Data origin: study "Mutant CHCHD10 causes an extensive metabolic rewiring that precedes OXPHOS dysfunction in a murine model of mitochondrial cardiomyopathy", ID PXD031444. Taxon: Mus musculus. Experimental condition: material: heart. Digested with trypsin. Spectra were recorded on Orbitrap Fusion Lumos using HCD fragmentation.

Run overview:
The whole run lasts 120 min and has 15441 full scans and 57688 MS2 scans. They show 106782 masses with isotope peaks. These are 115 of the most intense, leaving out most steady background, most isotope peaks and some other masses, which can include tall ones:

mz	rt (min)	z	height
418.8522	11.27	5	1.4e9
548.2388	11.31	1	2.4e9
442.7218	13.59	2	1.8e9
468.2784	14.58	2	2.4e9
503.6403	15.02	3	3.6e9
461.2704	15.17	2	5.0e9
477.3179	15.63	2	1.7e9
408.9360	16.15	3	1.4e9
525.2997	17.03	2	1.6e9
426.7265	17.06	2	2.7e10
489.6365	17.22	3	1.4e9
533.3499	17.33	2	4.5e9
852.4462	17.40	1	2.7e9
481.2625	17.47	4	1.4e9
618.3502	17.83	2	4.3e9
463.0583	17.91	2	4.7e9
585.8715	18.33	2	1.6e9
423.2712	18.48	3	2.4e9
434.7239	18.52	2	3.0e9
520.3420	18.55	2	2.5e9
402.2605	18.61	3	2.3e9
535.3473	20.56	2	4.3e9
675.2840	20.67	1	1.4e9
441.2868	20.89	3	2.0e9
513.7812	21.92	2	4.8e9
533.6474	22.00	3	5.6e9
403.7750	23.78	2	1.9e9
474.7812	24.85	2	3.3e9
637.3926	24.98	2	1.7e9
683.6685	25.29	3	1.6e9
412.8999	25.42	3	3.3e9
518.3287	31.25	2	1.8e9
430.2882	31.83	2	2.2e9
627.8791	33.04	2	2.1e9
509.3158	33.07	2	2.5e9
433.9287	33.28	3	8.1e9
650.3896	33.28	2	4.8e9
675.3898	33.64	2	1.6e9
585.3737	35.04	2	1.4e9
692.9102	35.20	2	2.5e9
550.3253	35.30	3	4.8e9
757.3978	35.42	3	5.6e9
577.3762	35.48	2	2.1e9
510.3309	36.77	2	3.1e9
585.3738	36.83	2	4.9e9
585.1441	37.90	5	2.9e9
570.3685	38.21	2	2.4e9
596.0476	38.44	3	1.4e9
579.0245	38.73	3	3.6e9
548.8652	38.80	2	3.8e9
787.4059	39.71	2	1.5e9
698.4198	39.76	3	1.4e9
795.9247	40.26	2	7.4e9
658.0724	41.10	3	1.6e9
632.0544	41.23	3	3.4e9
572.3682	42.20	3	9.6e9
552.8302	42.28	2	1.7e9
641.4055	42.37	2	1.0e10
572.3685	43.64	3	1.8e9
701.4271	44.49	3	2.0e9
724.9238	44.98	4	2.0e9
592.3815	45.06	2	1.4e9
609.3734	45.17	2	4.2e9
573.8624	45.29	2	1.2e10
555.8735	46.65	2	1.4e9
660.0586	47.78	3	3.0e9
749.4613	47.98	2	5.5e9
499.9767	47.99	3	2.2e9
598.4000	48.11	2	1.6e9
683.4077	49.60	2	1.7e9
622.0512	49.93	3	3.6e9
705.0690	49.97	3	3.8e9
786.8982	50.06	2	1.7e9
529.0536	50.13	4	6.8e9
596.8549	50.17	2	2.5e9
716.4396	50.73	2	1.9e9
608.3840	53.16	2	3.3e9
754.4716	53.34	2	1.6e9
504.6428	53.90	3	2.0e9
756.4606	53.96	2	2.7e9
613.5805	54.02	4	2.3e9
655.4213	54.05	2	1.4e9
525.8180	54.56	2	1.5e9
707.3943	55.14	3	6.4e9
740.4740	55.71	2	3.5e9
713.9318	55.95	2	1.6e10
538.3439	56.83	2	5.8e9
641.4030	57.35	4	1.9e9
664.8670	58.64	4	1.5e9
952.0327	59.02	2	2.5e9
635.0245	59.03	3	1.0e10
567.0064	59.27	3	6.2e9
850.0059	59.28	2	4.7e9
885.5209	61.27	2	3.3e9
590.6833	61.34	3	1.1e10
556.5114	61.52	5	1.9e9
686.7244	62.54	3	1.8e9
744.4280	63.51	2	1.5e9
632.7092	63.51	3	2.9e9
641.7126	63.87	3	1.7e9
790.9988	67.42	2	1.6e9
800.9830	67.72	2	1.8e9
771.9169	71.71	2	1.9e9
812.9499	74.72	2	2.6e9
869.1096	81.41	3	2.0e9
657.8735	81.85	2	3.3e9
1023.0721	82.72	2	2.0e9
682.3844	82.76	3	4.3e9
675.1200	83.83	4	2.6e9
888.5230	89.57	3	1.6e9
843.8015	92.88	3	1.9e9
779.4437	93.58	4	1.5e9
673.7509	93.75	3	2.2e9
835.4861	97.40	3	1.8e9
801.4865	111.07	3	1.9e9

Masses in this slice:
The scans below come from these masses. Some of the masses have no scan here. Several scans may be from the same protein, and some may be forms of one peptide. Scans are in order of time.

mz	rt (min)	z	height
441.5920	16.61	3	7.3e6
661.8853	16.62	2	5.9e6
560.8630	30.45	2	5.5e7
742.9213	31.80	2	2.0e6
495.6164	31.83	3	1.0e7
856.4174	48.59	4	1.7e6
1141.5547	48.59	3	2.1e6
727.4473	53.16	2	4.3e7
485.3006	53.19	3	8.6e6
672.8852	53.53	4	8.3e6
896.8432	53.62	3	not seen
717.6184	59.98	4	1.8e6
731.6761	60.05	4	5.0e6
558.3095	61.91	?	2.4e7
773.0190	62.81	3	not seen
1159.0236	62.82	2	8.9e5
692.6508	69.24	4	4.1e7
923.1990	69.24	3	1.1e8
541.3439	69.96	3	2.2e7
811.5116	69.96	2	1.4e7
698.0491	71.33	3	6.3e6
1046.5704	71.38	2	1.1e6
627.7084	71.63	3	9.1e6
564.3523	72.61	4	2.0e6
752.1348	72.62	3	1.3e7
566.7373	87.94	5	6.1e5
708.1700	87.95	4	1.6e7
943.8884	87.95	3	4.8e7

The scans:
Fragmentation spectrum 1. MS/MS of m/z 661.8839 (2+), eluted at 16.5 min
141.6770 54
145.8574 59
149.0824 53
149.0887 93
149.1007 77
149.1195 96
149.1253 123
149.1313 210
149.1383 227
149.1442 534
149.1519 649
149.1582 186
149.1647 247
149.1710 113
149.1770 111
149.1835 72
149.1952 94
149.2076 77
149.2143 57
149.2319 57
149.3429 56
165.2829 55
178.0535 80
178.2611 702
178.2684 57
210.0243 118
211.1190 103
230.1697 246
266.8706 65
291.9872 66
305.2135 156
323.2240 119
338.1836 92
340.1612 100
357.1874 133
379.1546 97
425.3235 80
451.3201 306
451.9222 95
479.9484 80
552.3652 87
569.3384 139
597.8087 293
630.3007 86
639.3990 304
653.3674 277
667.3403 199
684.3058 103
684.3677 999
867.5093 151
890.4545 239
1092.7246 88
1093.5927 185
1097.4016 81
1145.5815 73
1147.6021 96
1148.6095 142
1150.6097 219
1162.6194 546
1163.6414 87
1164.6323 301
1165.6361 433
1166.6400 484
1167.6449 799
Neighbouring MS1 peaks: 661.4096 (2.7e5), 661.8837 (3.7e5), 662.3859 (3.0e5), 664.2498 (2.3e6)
Assigned peaks: 211.12 (b2-17), 305.21 (whole tag), 340.16 (b3-17), 357.19 (b3), 451.32 (y1), 552.37 (y2), 569.34 (b5), 639.40 (y3), 653.37 (parent-17^2), 667.34 (b6-17), 684.37 (b6), 867.51 (y5)
Rank 1: RAEVLDSTK[+304.2071] - 0.99
From: Cytochrome b-c1 complex subunit Rieske, mitochondrial (Uqcrfs1, Q9CR68)

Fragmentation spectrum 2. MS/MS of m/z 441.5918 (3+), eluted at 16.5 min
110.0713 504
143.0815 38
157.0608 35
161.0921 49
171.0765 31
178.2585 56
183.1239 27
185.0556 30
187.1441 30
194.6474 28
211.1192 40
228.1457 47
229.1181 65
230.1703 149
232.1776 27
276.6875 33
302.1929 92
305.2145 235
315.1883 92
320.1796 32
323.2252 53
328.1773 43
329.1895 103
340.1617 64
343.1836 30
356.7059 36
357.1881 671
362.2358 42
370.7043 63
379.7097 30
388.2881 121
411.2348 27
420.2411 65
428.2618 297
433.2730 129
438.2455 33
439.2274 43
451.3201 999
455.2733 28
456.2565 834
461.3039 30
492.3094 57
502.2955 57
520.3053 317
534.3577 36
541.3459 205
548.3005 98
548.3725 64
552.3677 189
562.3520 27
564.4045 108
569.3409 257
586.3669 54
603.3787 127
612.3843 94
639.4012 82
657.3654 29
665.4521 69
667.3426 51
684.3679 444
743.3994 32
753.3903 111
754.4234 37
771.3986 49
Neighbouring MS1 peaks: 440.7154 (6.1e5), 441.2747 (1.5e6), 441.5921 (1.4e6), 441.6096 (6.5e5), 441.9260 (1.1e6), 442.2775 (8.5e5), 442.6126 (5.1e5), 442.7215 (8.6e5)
The same neutral mass as scan 1, in a different charge state and at about the same time. The peaks in common include scan 1's b3, b5, b6, y1, y2 and y3.
Assigned peaks: 211.12 (b2-17), 228.15 (b2), 229.12 (int EV), 276.69 (y2^2), 305.21 (whole tag), 329.19 (a3), 340.16 (b3-17), 357.19 (b3), 428.26 (a4), 438.25 (b4-18), 439.23 (b4-17), 451.32 (y1), 456.26 (b4), 534.36 (y2-18), 541.35 (a5), 552.37 (y2), 569.34 (b5), 639.40 (y3), 667.34 (b6-17), 684.37 (b6), 743.40 (a7), 753.39 (b7-18), 754.42 (y4), 771.40 (b7)
Rank 1: RAEVLDSTK[+304.2071] - 0.99
From: Cytochrome b-c1 complex subunit Rieske, mitochondrial (Uqcrfs1, Q9CR68)

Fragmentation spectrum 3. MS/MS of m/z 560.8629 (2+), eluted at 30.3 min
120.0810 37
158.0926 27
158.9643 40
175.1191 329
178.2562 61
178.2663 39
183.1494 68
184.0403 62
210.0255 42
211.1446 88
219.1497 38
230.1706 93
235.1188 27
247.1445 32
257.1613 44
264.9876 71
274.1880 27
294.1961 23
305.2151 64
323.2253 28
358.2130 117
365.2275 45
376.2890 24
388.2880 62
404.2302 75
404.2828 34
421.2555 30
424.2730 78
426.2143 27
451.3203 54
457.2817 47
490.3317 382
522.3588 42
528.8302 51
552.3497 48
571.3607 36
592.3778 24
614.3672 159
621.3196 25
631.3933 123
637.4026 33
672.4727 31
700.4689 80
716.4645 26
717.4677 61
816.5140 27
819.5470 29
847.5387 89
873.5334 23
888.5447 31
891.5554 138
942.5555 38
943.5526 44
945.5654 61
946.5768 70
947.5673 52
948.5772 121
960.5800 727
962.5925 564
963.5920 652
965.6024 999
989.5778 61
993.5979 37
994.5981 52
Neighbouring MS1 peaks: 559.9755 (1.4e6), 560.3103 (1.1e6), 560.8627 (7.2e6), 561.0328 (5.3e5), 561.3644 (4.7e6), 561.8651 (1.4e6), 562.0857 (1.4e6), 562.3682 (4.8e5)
Assigned peaks: 120.08 (imm F), 158.09 (y1-17), 175.12 (y1), 257.16 (y2-17), 274.19 (y2), 305.22 (whole tag), 358.21 (int PLF), 404.23 (y3-17), 421.26 (y3), 424.27 (b5^2), 457.28 (int PLFV), 490.33 (b2), 552.35 (parent-17^2), 614.37 (y5-17), 631.39 (y5), 672.47 (a4), 700.47 (b4), 819.55 (a5), 847.54 (b5)
Rank 1: GK[+304.2071]PLFVR - 0.90
From: Cytochrome b-c1 complex subunit Rieske, mitochondrial (Uqcrfs1, Q9CR68)

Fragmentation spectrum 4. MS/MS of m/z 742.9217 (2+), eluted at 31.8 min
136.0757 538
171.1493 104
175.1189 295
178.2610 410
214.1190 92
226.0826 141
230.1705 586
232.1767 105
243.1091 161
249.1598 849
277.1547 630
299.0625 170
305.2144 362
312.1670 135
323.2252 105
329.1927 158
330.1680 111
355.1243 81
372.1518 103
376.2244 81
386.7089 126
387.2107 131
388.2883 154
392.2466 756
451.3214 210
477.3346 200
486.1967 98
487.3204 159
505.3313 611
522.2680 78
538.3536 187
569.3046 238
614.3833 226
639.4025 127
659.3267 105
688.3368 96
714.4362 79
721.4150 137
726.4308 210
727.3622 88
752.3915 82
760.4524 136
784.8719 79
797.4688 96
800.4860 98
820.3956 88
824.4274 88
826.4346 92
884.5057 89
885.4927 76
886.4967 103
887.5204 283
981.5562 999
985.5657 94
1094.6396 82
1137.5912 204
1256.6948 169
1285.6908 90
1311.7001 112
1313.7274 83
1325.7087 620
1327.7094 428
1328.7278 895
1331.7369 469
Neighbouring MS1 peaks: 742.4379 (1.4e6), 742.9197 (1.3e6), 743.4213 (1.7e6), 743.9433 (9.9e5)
Assigned peaks: 175.12 (y1), 305.21 (whole tag), 312.17 (y3-17), 329.19 (y3), 522.27 (b2), 659.33 (b3), 885.49 (b5)
Rank 1: [+304.2071]-GC[+57.0215]HLLVATPGR - 0.90
From: ATP-dependent RNA helicase DDX3X (Ddx3x, Q62167) (or a close relative)

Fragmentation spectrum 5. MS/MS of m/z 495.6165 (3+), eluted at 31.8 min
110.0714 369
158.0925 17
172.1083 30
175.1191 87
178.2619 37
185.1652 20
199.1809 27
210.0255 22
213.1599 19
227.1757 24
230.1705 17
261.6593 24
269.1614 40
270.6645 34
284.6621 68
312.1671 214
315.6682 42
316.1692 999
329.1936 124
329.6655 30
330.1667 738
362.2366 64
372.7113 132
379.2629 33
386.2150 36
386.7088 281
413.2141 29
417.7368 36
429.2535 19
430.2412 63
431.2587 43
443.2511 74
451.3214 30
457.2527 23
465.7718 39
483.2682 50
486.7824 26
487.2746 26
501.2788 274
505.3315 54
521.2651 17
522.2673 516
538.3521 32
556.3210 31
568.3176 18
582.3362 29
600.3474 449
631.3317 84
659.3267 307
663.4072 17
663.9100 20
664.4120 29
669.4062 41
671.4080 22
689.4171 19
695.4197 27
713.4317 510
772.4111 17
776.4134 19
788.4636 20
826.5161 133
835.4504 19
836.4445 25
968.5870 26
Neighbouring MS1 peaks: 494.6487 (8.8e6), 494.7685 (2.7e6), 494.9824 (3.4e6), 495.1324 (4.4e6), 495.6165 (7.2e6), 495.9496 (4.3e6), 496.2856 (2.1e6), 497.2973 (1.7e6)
Same neutral mass as scan 4, in a different charge state and at about the same time. Shared peaks include scan 4's b2, b3, y1 and y3.
Assigned peaks: 110.07 (imm H), 158.09 (y1-17), 175.12 (y1), 185.17 (int LV-28), 199.18 (int LL-28), 213.16 (int LV), 227.18 (int LL), 312.17 (y3-17), 329.19 (y3), 330.17 (b3^2), 362.24 (b1), 386.71 (b4^2), 413.21 (y4-17), 430.24 (y4), 443.25 (b5^2), 483.27 (y5-18), 501.28 (y5), 522.27 (b2), 582.34 (y6-18), 600.35 (y6), 631.33 (a3), 659.33 (b3), 695.42 (y7-18), 713.43 (y7), 772.41 (b4), 826.52 (y8)
Rank 1: [+304.2071]-GC[+57.0215]HLLVATPGR - 0.99
From: ATP-dependent RNA helicase DDX3X (Ddx3x, Q62167) (or a close relative)

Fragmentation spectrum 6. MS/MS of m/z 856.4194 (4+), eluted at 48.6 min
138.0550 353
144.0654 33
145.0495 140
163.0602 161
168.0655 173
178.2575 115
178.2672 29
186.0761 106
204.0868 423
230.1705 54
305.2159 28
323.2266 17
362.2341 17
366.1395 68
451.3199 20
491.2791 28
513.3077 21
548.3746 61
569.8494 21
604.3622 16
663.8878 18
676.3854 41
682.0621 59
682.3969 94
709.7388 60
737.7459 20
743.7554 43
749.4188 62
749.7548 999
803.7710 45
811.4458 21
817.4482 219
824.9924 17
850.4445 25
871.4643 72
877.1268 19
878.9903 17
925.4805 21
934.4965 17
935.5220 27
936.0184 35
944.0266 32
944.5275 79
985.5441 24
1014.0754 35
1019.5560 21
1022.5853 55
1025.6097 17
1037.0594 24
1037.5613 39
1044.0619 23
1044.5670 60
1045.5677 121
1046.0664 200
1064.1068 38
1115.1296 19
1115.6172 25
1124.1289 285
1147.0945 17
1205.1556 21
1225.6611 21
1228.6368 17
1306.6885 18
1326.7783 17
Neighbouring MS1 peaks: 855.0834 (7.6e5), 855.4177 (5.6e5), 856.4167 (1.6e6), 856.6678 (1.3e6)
Assigned peaks: 138.06 (HexNAc fragment oxonium), 144.07 (HexNAc fragment oxonium), 168.07 (HexNAc-2H2O oxonium), 186.08 (HexNAc-H2O oxonium), 204.09 (HexNAc oxonium), 305.22 (whole tag), 362.23 (b1), 366.14 (HexHexNAc oxonium), 451.32 (y1), 491.28 (b2), 513.31 (y6^2), 548.37 (y2), 569.85 (y7^2), 604.36 (b3), 663.89 (y9^2), 682.06 (Y0^3), 682.40 (Y0^3+i), 749.75 (Y1^3), 817.45 (Y2^3), 871.46 (Y3^3), 925.48 (Y4^3), 1019.56 (b7), 1022.59 (Y0^2), 1025.61 (y6), 1124.13 (Y1^2), 1225.66 (Y2^2), 1306.69 (Y3^2), 1326.78 (y9)
Rank 1: [+304.2071]-GELN[+1378.4757]STLFSSRPK[+304.2071] - 0.90
From: Prenylcysteine oxidase 1 (Pcyox1, Q9CQF9)

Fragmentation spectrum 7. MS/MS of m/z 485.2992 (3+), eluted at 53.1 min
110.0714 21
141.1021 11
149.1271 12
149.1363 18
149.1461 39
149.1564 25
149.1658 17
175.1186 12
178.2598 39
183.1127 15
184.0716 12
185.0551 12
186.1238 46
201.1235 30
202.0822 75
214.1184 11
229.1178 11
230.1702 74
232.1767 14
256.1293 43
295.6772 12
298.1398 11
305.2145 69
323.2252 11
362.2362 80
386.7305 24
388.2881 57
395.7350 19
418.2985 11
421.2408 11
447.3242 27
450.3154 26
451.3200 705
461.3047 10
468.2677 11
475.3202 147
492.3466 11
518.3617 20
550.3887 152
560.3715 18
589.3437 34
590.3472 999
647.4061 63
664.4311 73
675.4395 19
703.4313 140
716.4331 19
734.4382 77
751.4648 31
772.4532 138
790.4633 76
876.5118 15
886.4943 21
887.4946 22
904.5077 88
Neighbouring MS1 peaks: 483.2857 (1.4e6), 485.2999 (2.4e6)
Assigned peaks: 183.11 (int IS-18), 184.07 (int SN-18), 186.12 (int NV-28), 201.12 (int IS), 202.08 (int SN), 214.12 (int NV), 229.12 (int LD), 305.21 (whole tag), 362.24 (b1), 447.32 (a2), 451.32 (y1), 475.32 (b2), 550.39 (y2), 590.35 (b3), 647.41 (y3-17), 664.43 (y3), 675.44 (a4), 703.43 (b4), 734.44 (y4-17), 751.46 (y4), 772.45 (b5-18), 790.46 (b5), 876.51 (a6), 886.49 (b6-18), 887.49 (b6-18+i), 904.51 (b6)
Rank 1: [+304.2071]-GLDISNVK[+304.2071] - 0.99
From: ATP-dependent RNA helicase DDX3X (Ddx3x, Q62167) (or a close relative)

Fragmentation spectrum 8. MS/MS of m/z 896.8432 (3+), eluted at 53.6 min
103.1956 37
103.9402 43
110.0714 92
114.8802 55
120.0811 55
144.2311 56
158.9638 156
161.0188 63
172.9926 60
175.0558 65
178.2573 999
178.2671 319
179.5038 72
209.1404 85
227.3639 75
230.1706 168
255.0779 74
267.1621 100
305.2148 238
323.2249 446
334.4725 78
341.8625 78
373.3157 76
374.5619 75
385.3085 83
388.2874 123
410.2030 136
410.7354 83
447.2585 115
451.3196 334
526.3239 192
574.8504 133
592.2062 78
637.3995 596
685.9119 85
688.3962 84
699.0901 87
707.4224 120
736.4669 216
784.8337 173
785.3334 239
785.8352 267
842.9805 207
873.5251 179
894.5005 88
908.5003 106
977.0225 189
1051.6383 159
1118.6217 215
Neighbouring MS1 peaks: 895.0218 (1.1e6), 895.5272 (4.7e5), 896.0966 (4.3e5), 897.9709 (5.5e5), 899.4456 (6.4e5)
Assigned peaks: 110.07 (imm H), 305.21 (whole tag), 451.32 (y1), 526.32 (b4^2), 574.85 (b5^2), 637.40 (y2), 707.42 (b8^2), 736.47 (y3), 842.98 (b11^2), 873.53 (y4), 908.50 (b12^2), 977.02 (b13^2), 1051.64 (b4)
Rank 1: [+304.2071]-QK[+304.2071]EGPPPAVDGMHVWK[+304.2071] - 0.99
From: Prenylcysteine oxidase 1 (Pcyox1, Q9CQF9)

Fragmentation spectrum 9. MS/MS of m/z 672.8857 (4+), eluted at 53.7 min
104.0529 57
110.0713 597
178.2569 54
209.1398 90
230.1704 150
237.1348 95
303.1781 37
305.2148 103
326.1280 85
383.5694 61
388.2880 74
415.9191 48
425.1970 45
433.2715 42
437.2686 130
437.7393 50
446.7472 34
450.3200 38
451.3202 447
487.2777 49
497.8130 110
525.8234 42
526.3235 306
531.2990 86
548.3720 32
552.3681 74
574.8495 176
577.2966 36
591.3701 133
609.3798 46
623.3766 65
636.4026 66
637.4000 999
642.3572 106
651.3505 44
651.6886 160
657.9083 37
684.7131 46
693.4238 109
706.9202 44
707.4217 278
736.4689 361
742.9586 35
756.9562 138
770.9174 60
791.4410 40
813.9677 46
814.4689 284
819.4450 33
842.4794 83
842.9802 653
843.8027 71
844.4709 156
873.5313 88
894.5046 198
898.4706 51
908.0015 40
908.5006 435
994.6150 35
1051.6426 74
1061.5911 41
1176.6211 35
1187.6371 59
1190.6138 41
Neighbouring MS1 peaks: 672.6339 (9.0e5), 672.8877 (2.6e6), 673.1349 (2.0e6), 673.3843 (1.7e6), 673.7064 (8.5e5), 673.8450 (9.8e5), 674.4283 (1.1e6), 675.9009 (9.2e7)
Same neutral mass as scan 8, in a different charge state and at about the same time. Shared peaks include scan 8's b5^2, b8^2, b11^2, b12^2, y1, y2, y3 and y4.
Assigned peaks: 104.05 (imm M), 110.07 (imm H), 209.14 (int HV-28), 237.13 (int HV), 305.21 (whole tag), 326.13 (int GMH), 425.20 (int GMHV), 433.27 (b1), 437.27 (y4^2), 451.32 (y1), 497.81 (b3^2), 526.32 (b4^2), 531.30 (y6^2), 574.85 (b5^2), 577.30 (int PPPAVD), 623.38 (b6^2), 637.40 (y2), 651.69 (b13^3), 684.71 (b14^3), 707.42 (b8^2), 736.47 (y3), 756.96 (b9^2), 770.92 (y11^2), 814.47 (b10^2), 819.45 (y12^2), 842.98 (b11^2), 873.53 (y4), 908.50 (b12^2), 994.62 (b3), 1051.64 (b4), 1061.59 (y6), 1176.62 (y7)
Rank 1: [+304.2071]-QK[+304.2071]EGPPPAVDGMHVWK[+304.2071] - 0.99
From: Prenylcysteine oxidase 1 (Pcyox1, Q9CQF9)

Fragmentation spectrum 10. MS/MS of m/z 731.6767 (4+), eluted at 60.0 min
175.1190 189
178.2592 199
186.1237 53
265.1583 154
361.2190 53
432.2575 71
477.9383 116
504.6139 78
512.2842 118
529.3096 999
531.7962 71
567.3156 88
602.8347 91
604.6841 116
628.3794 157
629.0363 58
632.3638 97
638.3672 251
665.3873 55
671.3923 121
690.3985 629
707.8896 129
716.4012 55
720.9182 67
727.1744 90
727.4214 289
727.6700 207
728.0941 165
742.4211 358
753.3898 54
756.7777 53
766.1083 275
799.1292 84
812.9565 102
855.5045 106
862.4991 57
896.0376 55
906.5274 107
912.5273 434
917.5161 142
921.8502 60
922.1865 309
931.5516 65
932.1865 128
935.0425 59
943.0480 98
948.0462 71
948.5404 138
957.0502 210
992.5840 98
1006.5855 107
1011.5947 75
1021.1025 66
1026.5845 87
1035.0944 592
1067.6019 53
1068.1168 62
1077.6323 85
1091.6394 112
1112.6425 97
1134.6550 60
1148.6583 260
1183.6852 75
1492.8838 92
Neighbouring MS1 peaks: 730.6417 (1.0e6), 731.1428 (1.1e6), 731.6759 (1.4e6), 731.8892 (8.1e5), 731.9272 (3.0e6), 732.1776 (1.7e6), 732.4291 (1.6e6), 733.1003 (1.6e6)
Assigned peaks: 175.12 (y1), 265.16 (y5^2), 361.22 (y3), 432.26 (y4), 477.94 (b11^3), 512.28 (y5-17), 529.31 (y5), 531.80 (b7^2), 567.32 (b8^2), 602.83 (b9^2), 604.68 (b15^3), 628.38 (y6), 638.37 (b16^3), 671.39 (b17^3), 690.40 (b18^3), 707.89 (b11-17^2), 716.40 (b11^2), 727.17 (parent-18^4), 727.42 (parent-17^4), 727.67 (parent-17^4+i), 728.09 (b19^3), 742.42 (y7), 766.11 (b20^3), 799.13 (b21^3), 812.96 (b13-17^2), 855.50 (y8), 862.50 (b14-17^2), 896.04 (y18^2), 906.53 (b15^2), 912.53 (y9), 931.55 (y19^2), 948.05 (b16-18^2), 948.54 (b16-17^2), 957.05 (b16^2), 1006.59 (b17^2), 1011.59 (y10), 1026.58 (b18-17^2), 1035.09 (b18^2), 1067.60 (y22^2), 1091.64 (b19^2), 1112.64 (y11), 1148.66 (b20^2), 1183.69 (y12), 1492.88 (y15)
Rank 1: [+304.2071]-RESLSGQAAARPLVATVGLNVPASVR - 0.99
From: Cytochrome b-c1 complex subunit Rieske, mitochondrial (Uqcrfs1, Q9CR68)

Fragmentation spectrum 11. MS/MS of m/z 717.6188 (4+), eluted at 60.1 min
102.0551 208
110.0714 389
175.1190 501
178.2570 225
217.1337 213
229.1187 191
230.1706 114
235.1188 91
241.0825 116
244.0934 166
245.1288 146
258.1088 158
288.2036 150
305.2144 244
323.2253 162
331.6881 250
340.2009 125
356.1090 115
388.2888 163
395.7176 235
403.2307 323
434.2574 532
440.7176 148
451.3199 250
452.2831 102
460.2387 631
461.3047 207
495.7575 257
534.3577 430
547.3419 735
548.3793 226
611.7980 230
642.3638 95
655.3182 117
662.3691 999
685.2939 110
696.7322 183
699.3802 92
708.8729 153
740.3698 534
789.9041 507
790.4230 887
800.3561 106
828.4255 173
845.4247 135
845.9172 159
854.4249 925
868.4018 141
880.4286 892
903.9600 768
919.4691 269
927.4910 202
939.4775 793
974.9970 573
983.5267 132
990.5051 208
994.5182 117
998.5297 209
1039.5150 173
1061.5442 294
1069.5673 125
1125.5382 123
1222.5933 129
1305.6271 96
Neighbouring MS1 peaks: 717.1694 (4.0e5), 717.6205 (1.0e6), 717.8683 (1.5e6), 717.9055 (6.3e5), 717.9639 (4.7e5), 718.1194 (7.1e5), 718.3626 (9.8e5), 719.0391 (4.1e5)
Assigned peaks: 102.06 (imm E), 110.07 (imm H), 175.12 (y1), 229.12 (int ID), 244.09 (int DQ), 258.11 (int QE), 305.21 (whole tag), 403.23 (y3), 434.26 (b1), 440.72 (y7^2), 547.34 (b2), 655.32 (y5), 662.37 (b3), 740.37 (y12^2), 789.90 (y13^2), 790.42 (b4), 845.42 (y14-18^2), 845.92 (y14-17^2), 854.42 (y14^2), 880.43 (y7), 903.96 (y15^2), 919.47 (b5), 939.48 (y16^2), 975.00 (y17^2), 990.51 (b6), 994.52 (b15^2), 1039.52 (y18^2), 1061.54 (b7)
Rank 1: [+304.2071]-EIDQEAAVEVSQLRDPQHDLDR - 0.99
From: Cytochrome b-c1 complex subunit Rieske, mitochondrial (Uqcrfs1, Q9CR68)

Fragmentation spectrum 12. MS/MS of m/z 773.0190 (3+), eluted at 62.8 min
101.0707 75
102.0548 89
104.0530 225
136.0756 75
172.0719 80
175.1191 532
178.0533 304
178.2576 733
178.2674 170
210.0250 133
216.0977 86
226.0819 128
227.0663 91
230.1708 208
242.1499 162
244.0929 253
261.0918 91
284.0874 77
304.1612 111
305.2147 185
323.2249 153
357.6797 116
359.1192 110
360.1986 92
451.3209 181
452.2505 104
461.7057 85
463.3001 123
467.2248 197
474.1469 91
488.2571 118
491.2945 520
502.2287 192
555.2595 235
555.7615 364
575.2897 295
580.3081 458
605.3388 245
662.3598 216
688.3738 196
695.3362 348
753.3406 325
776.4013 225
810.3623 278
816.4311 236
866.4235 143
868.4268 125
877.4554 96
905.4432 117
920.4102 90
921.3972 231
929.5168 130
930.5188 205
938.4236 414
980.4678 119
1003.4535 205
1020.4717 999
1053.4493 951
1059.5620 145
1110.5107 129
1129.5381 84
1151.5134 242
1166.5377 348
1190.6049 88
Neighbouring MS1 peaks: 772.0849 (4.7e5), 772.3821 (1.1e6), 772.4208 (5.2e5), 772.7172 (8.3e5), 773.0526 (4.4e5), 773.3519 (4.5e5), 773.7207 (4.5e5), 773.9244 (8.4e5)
Assigned peaks: 101.07 (imm Q), 102.05 (imm E), 104.05 (imm M), 136.08 (imm Y), 172.07 (int NG), 175.12 (y1), 216.10 (int NE-28), 226.08 (int NE-18), 244.09 (int NE), 304.16 (y2), 305.21 (whole tag), 359.12 (int NED), 463.30 (a1), 467.22 (y3), 474.15 (int DQDD), 491.29 (b1), 580.31 (y4), 605.34 (b2), 662.36 (b3), 695.34 (y5), 776.40 (b4), 810.36 (y6), 877.46 (a5), 905.44 (b5), 920.41 (y7-18), 921.40 (y7-17), 938.42 (y7), 1003.45 (b6-17), 1020.47 (b6), 1053.45 (y8), 1151.51 (b7), 1166.54 (y9)
Rank 1: [+304.2071]-WNGNEDMIDQDDLYER - 0.99
From: Prenylcysteine oxidase 1 (Pcyox1, Q9CQF9)

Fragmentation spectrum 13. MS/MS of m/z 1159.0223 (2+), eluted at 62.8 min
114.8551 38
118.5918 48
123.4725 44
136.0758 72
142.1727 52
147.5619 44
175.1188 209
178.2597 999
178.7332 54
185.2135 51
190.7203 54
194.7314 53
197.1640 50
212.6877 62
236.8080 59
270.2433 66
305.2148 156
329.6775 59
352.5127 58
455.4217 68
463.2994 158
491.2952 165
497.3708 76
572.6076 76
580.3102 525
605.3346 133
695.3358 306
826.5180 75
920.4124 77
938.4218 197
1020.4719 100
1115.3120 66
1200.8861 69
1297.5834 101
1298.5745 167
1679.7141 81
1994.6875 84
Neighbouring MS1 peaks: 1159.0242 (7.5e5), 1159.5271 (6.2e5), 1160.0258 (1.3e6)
The same neutral mass as scan 12, in a different charge state and at about the same time. Recurring here: that scan's b1, b2, b6, y1, y4, y5 and y7.
Assigned peaks: 136.08 (imm Y), 175.12 (y1), 305.21 (whole tag), 463.30 (a1), 491.30 (b1), 580.31 (y4), 605.33 (b2), 695.34 (y5), 920.41 (y7-18), 938.42 (y7), 1020.47 (b6), 1297.58 (y10)
Rank 1: [+304.2071]-WNGNEDMIDQDDLYER - 0.90
From: Prenylcysteine oxidase 1 (Pcyox1, Q9CQF9)

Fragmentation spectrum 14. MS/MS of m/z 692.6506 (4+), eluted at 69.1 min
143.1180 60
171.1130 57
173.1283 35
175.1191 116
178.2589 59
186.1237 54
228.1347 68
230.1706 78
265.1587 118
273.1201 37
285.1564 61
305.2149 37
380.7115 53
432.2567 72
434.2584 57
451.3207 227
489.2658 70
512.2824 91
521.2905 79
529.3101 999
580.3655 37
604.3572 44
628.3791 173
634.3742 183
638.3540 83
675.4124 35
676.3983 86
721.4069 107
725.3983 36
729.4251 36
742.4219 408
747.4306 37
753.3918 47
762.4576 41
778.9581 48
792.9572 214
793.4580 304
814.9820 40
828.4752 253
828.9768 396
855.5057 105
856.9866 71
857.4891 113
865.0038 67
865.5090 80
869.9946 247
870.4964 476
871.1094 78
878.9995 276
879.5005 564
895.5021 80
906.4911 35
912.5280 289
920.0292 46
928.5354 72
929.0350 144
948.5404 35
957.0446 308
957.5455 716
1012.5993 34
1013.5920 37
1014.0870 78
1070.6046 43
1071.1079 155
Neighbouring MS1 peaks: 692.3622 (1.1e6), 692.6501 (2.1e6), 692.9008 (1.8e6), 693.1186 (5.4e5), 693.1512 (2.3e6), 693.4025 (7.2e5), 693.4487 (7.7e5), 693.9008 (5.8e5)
Compared with scan 10, the neutral mass is about 156.10 Da lighter. Recurring here: that scan's y1, y4, y5, y5^2, y6, y7, y8 and y9. Shifted by that mass, divided by the ion's charge: scan 10's b11^2 to 638.35 (b10^2 here), b15^2 to 828.48 (b14^2 here), b16^2 to 879.00 (b15^2 here), b17^2 to 928.54 (b16^2 here), b18^2 to 957.04 (b17^2 here).
Assigned peaks: 143.12 (int VA-28), 171.11 (int VA), 175.12 (y1), 228.13 (int LN), 265.16 (y5^2), 273.12 (int SGQ), 285.16 (int GLN), 305.21 (whole tag), 432.26 (y4), 434.26 (b1), 512.28 (y5-17), 521.29 (b2), 529.31 (y5), 628.38 (y6), 634.37 (b3), 638.35 (b10^2), 721.41 (b4), 725.40 (y7-17), 742.42 (y7), 792.96 (b13^2), 793.46 (b13^2+i), 828.48 (b14^2), 828.98 (b14^2+i), 855.51 (y8), 869.99 (b15-18^2), 870.50 (b15-18^2+i), 879.00 (b15^2), 879.50 (b15^2+i), 895.50 (y9-17), 906.49 (b6), 912.53 (y9), 920.03 (b16-17^2), 928.54 (b16^2), 929.04 (b16^2+i), 957.04 (b17^2), 1013.59 (b18^2), 1014.09 (b18^2+i), 1070.60 (b19^2)
Rank 1: [+304.2071]-ESLSGQAAARPLVATVGLNVPASVR - 0.99
From: Cytochrome b-c1 complex subunit Rieske, mitochondrial (Uqcrfs1, Q9CR68)

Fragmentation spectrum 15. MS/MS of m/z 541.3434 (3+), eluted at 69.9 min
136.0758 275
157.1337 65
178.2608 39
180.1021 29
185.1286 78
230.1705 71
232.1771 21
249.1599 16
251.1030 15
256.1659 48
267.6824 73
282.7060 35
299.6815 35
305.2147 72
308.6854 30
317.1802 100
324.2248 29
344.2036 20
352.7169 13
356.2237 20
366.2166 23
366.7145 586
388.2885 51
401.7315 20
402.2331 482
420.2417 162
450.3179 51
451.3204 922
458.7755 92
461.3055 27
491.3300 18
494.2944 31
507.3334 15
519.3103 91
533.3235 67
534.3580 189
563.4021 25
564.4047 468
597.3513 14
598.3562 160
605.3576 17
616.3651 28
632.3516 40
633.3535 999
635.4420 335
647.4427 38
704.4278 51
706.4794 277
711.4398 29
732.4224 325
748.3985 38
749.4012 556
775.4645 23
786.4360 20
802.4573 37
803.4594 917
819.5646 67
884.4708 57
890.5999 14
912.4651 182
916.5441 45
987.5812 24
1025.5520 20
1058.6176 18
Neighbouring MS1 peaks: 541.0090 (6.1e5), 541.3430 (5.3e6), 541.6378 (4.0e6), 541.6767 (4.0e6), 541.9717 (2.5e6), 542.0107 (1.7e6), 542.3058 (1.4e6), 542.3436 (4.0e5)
Assigned peaks: 157.13 (int AI-28), 185.13 (int AI), 256.17 (int AIA), 282.71 (y2^2), 305.21 (whole tag), 420.24 (b1), 451.32 (y1), 519.31 (b2), 564.40 (y2), 605.36 (a3), 633.35 (b3), 635.44 (y3), 704.43 (a4), 706.48 (y4), 732.42 (b4), 775.46 (a5), 786.44 (b5-17), 803.46 (b5), 819.56 (y5), 890.60 (y6), 916.54 (b6), 987.58 (b7), 1058.62 (b8)
Rank 1: [+304.2071]-DVNVAIAAIK[+304.2071] - 0.99
From: Tubulin alpha-8 chain (Tuba8, Q9JJZ2)

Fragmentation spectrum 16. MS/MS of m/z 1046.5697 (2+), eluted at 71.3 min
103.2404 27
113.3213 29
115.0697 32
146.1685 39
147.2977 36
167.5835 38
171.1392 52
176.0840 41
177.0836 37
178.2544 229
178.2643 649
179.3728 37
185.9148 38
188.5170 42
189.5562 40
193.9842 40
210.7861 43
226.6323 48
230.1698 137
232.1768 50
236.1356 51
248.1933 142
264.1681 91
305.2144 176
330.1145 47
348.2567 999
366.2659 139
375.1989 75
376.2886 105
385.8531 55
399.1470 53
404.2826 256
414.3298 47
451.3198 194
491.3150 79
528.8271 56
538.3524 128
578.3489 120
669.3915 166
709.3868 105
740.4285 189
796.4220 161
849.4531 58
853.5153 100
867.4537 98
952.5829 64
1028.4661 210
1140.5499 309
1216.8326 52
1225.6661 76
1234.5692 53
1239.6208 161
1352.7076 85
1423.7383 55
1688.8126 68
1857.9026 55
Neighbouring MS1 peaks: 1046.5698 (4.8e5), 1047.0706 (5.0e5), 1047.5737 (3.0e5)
Assigned peaks: 305.21 (whole tag), 376.29 (a1), 404.28 (b1), 451.32 (y1), 491.32 (b2), 538.35 (y2), 578.35 (b3), 669.39 (y3), 709.39 (b4), 740.43 (y4), 796.42 (b5), 849.45 (b6-18), 853.52 (y5), 867.45 (b6), 952.58 (y6), 1140.55 (b9), 1239.62 (b10), 1352.71 (b11), 1423.74 (b12)
Rank 1: [+304.2071]-VSSMSASADVLAMSK[+304.2071] - 0.99
From: Cytochrome b-c1 complex subunit Rieske, mitochondrial (Uqcrfs1, Q9CR68)

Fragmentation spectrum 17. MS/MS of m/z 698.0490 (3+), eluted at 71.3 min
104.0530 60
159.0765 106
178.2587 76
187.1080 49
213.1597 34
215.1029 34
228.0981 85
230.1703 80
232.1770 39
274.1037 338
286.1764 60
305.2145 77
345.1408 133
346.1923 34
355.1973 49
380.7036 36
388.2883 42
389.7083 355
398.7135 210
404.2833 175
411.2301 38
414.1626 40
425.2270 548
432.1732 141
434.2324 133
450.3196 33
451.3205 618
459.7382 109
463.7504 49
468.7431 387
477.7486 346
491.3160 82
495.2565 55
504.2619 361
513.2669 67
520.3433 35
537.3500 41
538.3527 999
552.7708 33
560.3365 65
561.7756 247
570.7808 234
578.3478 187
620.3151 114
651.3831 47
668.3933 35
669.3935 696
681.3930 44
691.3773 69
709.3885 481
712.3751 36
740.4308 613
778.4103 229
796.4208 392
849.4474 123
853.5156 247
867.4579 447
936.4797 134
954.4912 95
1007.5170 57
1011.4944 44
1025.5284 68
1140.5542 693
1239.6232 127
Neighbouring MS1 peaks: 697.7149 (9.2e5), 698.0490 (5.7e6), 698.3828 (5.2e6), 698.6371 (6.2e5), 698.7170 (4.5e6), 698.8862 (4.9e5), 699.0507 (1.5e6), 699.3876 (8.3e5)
Same neutral mass as scan 16, at another charge and at about the same time. Recurring here: that scan's b6, b9, b10, y1, y2, y3, y4 and y5.
Assigned peaks: 104.05 (imm M), 159.08 (int SA), 187.11 (int DV-28), 213.16 (int VL), 215.10 (int DV), 274.10 (int SAD), 305.21 (whole tag), 345.14 (int ASAD), 404.28 (b1), 451.32 (y1), 491.32 (b2), 520.34 (y2-18), 538.35 (y2), 560.34 (b3-18), 578.35 (b3), 651.38 (y3-18), 669.39 (y3), 681.39 (a4), 691.38 (b4-18), 709.39 (b4), 740.43 (y4), 778.41 (b5-18), 796.42 (b5), 849.45 (b6-18), 853.52 (y5), 867.46 (b6), 936.48 (b7-18), 954.49 (b7), 1007.52 (b8-18), 1025.53 (b8), 1140.55 (b9), 1239.62 (b10)
Rank 1: [+304.2071]-VSSMSASADVLAMSK[+304.2071] - 0.99
From: Cytochrome b-c1 complex subunit Rieske, mitochondrial (Uqcrfs1, Q9CR68)

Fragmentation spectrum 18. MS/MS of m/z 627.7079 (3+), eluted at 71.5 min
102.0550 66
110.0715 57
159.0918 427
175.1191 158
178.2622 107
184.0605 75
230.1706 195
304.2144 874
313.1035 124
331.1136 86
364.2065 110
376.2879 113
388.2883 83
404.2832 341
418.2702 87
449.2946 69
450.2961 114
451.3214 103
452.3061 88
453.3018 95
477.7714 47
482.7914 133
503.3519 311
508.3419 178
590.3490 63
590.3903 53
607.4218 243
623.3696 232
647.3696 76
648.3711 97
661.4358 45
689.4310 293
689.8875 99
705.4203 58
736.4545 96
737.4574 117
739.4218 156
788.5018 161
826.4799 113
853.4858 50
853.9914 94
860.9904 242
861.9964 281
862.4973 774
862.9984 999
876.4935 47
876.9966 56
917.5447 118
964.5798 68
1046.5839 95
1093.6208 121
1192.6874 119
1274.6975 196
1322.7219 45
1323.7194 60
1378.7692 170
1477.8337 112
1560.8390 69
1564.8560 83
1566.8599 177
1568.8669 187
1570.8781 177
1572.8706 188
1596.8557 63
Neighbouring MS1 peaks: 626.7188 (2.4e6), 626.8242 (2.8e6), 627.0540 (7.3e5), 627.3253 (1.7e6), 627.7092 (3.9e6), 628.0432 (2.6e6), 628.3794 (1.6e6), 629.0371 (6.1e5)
Assigned peaks: 102.06 (imm E), 159.09 (imm W), 175.12 (y1), 304.21 (y2^2), 376.29 (a1), 404.28 (b1), 418.27 (y4^2), 482.79 (y5^2), 503.35 (b2), 590.39 (y2-17), 607.42 (y2), 661.44 (a3), 689.43 (b3), 689.89 (y8^2), 705.42 (y3-17), 739.42 (y9^2), 788.50 (b4), 917.54 (b5), 964.58 (y5), 1046.58 (b6), 1093.62 (y6), 1192.69 (y7), 1274.70 (b8), 1378.77 (y8), 1477.83 (y9)
Rank 1: [+304.2071]-VVWVEEIDK[+304.2071]R - 0.50; or [+304.2071]-VVWVEELDK[+304.2071]R - 0.50
The I/L forms fit the peaks equally well.
From: ATP-dependent RNA helicase DDX3X (Ddx3x, Q62167) (or a close relative)

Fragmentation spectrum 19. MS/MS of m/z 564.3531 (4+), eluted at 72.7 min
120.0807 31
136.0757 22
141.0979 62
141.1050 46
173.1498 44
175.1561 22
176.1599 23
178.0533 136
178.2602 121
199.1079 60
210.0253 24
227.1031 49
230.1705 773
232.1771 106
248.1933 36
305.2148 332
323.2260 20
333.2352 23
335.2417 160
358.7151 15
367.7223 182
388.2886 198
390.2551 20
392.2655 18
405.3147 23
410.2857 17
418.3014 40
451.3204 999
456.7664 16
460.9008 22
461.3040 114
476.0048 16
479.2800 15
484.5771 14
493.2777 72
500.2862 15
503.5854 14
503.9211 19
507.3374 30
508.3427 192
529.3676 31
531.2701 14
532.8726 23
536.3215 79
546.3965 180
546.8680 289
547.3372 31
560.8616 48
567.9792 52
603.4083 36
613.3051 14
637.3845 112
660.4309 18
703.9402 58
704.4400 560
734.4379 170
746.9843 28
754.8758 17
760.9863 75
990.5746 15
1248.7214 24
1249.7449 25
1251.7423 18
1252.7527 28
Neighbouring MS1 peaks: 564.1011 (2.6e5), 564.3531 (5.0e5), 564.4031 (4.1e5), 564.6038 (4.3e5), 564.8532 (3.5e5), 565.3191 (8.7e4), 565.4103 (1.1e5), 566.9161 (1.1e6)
Assigned peaks: 199.11 (int PE-28), 227.10 (int PE), 305.21 (whole tag), 358.72 (y4-18^2), 367.72 (y4^2), 418.30 (b1), 451.32 (y1), 508.34 (y2), 546.40 (int IK[+304.2071]), 546.87 (b4^2), 547.34 (b2), 603.41 (b5^2), 637.38 (y3), 660.43 (b3), 704.44 (b7^2), 734.44 (y4), 760.99 (b8^2)
Rank 1: [+304.2071]-IEIK[+304.2071]LSDIPEGK[+304.2071] - 0.99
From: Cytochrome b-c1 complex subunit Rieske, mitochondrial (Uqcrfs1, Q9CR68)

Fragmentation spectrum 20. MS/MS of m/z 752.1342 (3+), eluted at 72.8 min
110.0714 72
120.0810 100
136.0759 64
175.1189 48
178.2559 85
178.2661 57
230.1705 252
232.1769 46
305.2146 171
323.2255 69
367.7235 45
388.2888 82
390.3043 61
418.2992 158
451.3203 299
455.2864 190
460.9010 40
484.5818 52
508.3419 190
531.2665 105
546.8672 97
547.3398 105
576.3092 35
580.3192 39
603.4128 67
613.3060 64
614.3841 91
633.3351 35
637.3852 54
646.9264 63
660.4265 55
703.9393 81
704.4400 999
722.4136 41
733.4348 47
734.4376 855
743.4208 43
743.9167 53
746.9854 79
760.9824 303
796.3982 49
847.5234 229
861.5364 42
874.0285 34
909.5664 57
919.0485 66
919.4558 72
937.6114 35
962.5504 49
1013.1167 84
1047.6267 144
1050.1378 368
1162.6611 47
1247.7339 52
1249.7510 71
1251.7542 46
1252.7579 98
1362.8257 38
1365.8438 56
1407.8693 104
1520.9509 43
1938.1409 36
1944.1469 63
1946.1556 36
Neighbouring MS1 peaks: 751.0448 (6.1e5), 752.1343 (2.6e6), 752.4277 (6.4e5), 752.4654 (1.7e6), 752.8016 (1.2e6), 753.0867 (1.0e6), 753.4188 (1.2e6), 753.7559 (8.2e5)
The same neutral mass as scan 19, in a different charge state and at about the same time. Recurring here: scan 19's b5^2, b7^2, b8^2, y1, y2, y3, y4 and y4^2.
Assigned peaks: 305.21 (whole tag), 367.72 (y4^2), 390.30 (a1), 418.30 (b1), 451.32 (y1), 508.34 (y2), 546.87 (b4^2), 547.34 (b2), 603.41 (b5^2), 637.39 (y3), 646.93 (b6^2), 660.43 (b3), 704.44 (b7^2), 734.44 (y4), 760.98 (b8^2), 847.52 (y5), 874.03 (b10^2), 919.05 (y11^2), 962.55 (y6), 1162.66 (y8), 1407.87 (b7), 1520.95 (b8)
Rank 1: [+304.2071]-IEIK[+304.2071]LSDIPEGK[+304.2071] - 0.99
From: Cytochrome b-c1 complex subunit Rieske, mitochondrial (Uqcrfs1, Q9CR68)

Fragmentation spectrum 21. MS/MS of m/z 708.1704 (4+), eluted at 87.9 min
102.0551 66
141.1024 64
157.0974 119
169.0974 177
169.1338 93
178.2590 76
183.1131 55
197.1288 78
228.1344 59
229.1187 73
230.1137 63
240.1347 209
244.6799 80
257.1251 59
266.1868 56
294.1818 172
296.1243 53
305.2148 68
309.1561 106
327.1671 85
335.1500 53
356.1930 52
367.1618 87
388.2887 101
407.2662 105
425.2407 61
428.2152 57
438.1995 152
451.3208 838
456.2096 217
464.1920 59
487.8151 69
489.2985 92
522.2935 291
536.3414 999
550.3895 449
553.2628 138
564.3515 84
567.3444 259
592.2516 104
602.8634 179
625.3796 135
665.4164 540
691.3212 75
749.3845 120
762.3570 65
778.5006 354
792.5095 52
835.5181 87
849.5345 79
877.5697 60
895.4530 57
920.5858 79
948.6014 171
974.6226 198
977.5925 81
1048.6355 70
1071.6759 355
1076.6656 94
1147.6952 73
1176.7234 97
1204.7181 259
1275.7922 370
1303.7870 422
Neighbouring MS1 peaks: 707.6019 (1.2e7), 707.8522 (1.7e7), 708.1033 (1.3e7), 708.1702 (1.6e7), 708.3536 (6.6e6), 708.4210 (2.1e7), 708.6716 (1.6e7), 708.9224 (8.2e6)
Assigned peaks: 102.06 (imm E), 141.10 (int PA-28), 157.10 (b2), 169.10 (int PA), 169.13 (int VP-28), 197.13 (int VP), 228.13 (b3), 229.12 (int LD), 230.11 (int AAS), 240.13 (int PAA), 257.13 (int QGA), 294.18 (int PPV), 305.21 (whole tag), 327.17 (int PAAS), 356.19 (b5), 407.27 (int PPVL), 425.24 (int PVLD), 451.32 (y1), 456.21 (int PAASE), 487.82 (y6^2), 522.29 (int PPVLD), 536.34 (y7^2), 550.39 (y2), 553.26 (int PAASEP), 567.34 (b12^2), 602.86 (b13^2), 625.38 (b7), 665.42 (y3), 778.50 (y4), 835.52 (b9), 877.57 (y5), 948.60 (b10), 974.62 (y6), 1071.68 (y7), 1076.67 (b11), 1176.72 (a13), 1204.72 (b13), 1275.79 (a14), 1303.79 (b14)
Rank 1: GVAGALRPLLQGAVPAASEPPVLDVK[+304.2071] - 0.99
From: Cytochrome b-c1 complex subunit Rieske, mitochondrial (Uqcrfs1, Q9CR68)

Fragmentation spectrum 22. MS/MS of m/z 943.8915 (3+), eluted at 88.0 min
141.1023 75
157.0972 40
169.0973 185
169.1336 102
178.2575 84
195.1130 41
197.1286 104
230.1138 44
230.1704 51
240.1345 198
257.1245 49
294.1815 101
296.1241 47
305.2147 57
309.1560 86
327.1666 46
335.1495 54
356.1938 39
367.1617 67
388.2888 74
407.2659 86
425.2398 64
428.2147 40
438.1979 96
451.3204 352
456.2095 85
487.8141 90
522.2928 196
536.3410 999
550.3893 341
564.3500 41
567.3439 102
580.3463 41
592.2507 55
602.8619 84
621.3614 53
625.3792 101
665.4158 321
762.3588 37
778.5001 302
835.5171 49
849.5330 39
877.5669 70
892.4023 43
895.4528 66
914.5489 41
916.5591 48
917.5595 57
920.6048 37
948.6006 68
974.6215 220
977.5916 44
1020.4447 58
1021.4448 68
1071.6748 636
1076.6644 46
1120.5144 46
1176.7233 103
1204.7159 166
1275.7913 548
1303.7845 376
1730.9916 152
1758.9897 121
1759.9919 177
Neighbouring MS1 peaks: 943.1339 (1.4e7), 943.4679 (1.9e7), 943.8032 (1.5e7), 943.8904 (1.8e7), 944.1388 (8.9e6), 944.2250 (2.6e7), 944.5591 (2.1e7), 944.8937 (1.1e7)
The same neutral mass as scan 21, in a different charge state and at about the same time. Recurring here: scan 21's y2, y3, y4, y5, y6, y6^2, y7 and y7^2.
Assigned peaks: 141.10 (int PA-28), 157.10 (b2), 169.10 (int PA), 169.13 (int VP-28), 195.11 (int PP), 197.13 (int VP), 230.11 (int AAS), 240.13 (int PAA), 257.12 (int QGA), 294.18 (int PPV), 305.21 (whole tag), 327.17 (int PAAS), 356.19 (b5), 407.27 (int PPVL), 425.24 (int PVLD), 451.32 (y1), 456.21 (int PAASE), 487.81 (y6^2), 522.29 (int PPVLD), 536.34 (y7^2), 550.39 (y2), 567.34 (b12^2), 580.35 (int PLLQGA), 602.86 (b13^2), 621.36 (int PPVLDV), 625.38 (b7), 665.42 (y3), 778.50 (y4), 835.52 (b9), 877.57 (y5), 920.60 (a10), 948.60 (b10), 974.62 (y6), 1071.67 (y7), 1076.66 (b11), 1176.72 (a13), 1204.72 (b13), 1275.79 (a14), 1303.78 (b14), 1730.99 (a19), 1758.99 (b19), 1759.99 (b19+i)
Rank 1: GVAGALRPLLQGAVPAASEPPVLDVK[+304.2071] - 0.99
From: Cytochrome b-c1 complex subunit Rieske, mitochondrial (Uqcrfs1, Q9CR68)

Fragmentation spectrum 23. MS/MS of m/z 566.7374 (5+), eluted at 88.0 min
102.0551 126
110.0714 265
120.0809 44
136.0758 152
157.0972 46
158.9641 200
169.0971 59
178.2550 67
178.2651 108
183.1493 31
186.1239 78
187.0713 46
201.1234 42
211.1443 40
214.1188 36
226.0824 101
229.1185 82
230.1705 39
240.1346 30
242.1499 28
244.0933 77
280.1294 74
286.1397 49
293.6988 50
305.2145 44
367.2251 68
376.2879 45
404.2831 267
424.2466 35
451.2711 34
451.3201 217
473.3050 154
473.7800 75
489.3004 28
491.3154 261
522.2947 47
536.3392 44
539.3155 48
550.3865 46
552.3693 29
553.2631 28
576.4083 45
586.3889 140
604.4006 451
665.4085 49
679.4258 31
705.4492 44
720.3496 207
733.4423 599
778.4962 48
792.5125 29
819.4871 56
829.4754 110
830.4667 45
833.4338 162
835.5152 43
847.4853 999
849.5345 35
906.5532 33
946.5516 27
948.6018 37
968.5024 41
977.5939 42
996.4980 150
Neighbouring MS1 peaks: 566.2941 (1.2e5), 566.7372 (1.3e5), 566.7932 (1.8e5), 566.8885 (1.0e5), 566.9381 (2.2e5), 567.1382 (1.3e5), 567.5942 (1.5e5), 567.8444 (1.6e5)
Same neutral mass as scan 21, at another charge and at about the same time. The peaks in common include scan 21's b2, b9, b10, y1, y2, y3, y4 and y7^2.
Assigned peaks: 102.06 (imm E), 157.10 (b2), 305.21 (whole tag), 451.27 (b6-18), 451.32 (y1), 536.34 (y7^2), 550.39 (y2), 665.41 (y3), 778.50 (y4), 835.52 (b9), 948.60 (b10)
Rank 1: GVAGALRPLLQGAVPAASEPPVLDVK[+304.2071] - 0.90
From: Cytochrome b-c1 complex subunit Rieske, mitochondrial (Uqcrfs1, Q9CR68)

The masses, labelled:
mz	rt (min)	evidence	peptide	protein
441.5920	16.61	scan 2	RAEVLDSTK[+304.2071]	Uqcrfs1
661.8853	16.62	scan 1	RAEVLDSTK[+304.2071]	Uqcrfs1
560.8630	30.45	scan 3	GK[+304.2071]PLFVR	Uqcrfs1
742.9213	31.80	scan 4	[+304.2071]-GC[+57.0215]HLLVATPGR	Ddx3x (or a close relative)
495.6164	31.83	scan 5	[+304.2071]-GC[+57.0215]HLLVATPGR	Ddx3x (or a close relative)
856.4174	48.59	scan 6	[+304.2071]-GELN[+1378.4757]STLFSSRPK[+304.2071]	Pcyox1
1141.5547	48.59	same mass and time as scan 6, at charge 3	[+304.2071]-GELN[+1378.4757]STLFSSRPK[+304.2071]	Pcyox1
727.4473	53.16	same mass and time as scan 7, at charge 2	[+304.2071]-GLDISNVK[+304.2071]	Ddx3x (or a close relative)
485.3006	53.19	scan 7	[+304.2071]-GLDISNVK[+304.2071]	Ddx3x (or a close relative)
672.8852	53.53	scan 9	[+304.2071]-QK[+304.2071]EGPPPAVDGMHVWK[+304.2071]	Pcyox1
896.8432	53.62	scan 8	[+304.2071]-QK[+304.2071]EGPPPAVDGMHVWK[+304.2071]	Pcyox1
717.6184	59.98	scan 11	[+304.2071]-EIDQEAAVEVSQLRDPQHDLDR	Uqcrfs1
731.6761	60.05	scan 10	[+304.2071]-RESLSGQAAARPLVATVGLNVPASVR	Uqcrfs1
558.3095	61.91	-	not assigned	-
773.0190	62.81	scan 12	[+304.2071]-WNGNEDMIDQDDLYER	Pcyox1
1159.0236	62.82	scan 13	[+304.2071]-WNGNEDMIDQDDLYER	Pcyox1
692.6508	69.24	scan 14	[+304.2071]-ESLSGQAAARPLVATVGLNVPASVR	Uqcrfs1
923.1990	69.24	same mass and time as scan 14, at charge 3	[+304.2071]-ESLSGQAAARPLVATVGLNVPASVR	Uqcrfs1
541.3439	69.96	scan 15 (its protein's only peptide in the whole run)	[+304.2071]-DVNVAIAAIK[+304.2071]	Tuba8 (rests on one peptide)
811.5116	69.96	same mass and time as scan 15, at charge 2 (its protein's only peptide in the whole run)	[+304.2071]-DVNVAIAAIK[+304.2071]	Tuba8 (rests on one peptide)
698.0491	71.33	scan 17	[+304.2071]-VSSMSASADVLAMSK[+304.2071]	Uqcrfs1
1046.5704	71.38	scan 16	[+304.2071]-VSSMSASADVLAMSK[+304.2071]	Uqcrfs1
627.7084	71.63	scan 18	[+304.2071]-VVWVEEIDK[+304.2071]R (I or L uncertain)	Ddx3x (or a close relative)
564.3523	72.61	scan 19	[+304.2071]-IEIK[+304.2071]LSDIPEGK[+304.2071]	Uqcrfs1
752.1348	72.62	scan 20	[+304.2071]-IEIK[+304.2071]LSDIPEGK[+304.2071]	Uqcrfs1
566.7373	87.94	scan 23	GVAGALRPLLQGAVPAASEPPVLDVK[+304.2071]	Uqcrfs1
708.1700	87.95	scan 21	GVAGALRPLLQGAVPAASEPPVLDVK[+304.2071]	Uqcrfs1
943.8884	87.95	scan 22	GVAGALRPLLQGAVPAASEPPVLDVK[+304.2071]	Uqcrfs1

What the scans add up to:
- Scans 1, 2, 3, 10, 11, 14, 16, 17, 19, 20, 21, 22 and 23: 8 peptides of Cytochrome b-c1 complex subunit Rieske, mitochondrial (Uqcrfs1, Q9CR68). These scans cover residues 21-46, 52-77, 93-101, 137-163, 171-177 and 183-204 of its 274 residues.
- Scans 4, 5, 7 and 18: 3 peptides of ATP-dependent RNA helicase DDX3X (Ddx3x, Q62167). These scans cover residues 316-326, 419-428 and 504-511 of its 662 residues. Each could also come from a close relative.
- Scans 6, 8, 9, 12 and 13: 3 peptides of Prenylcysteine oxidase 1 (Pcyox1, Q9CQF9). These scans cover residues 350-362, 391-406 and 485-500 of its 505 residues.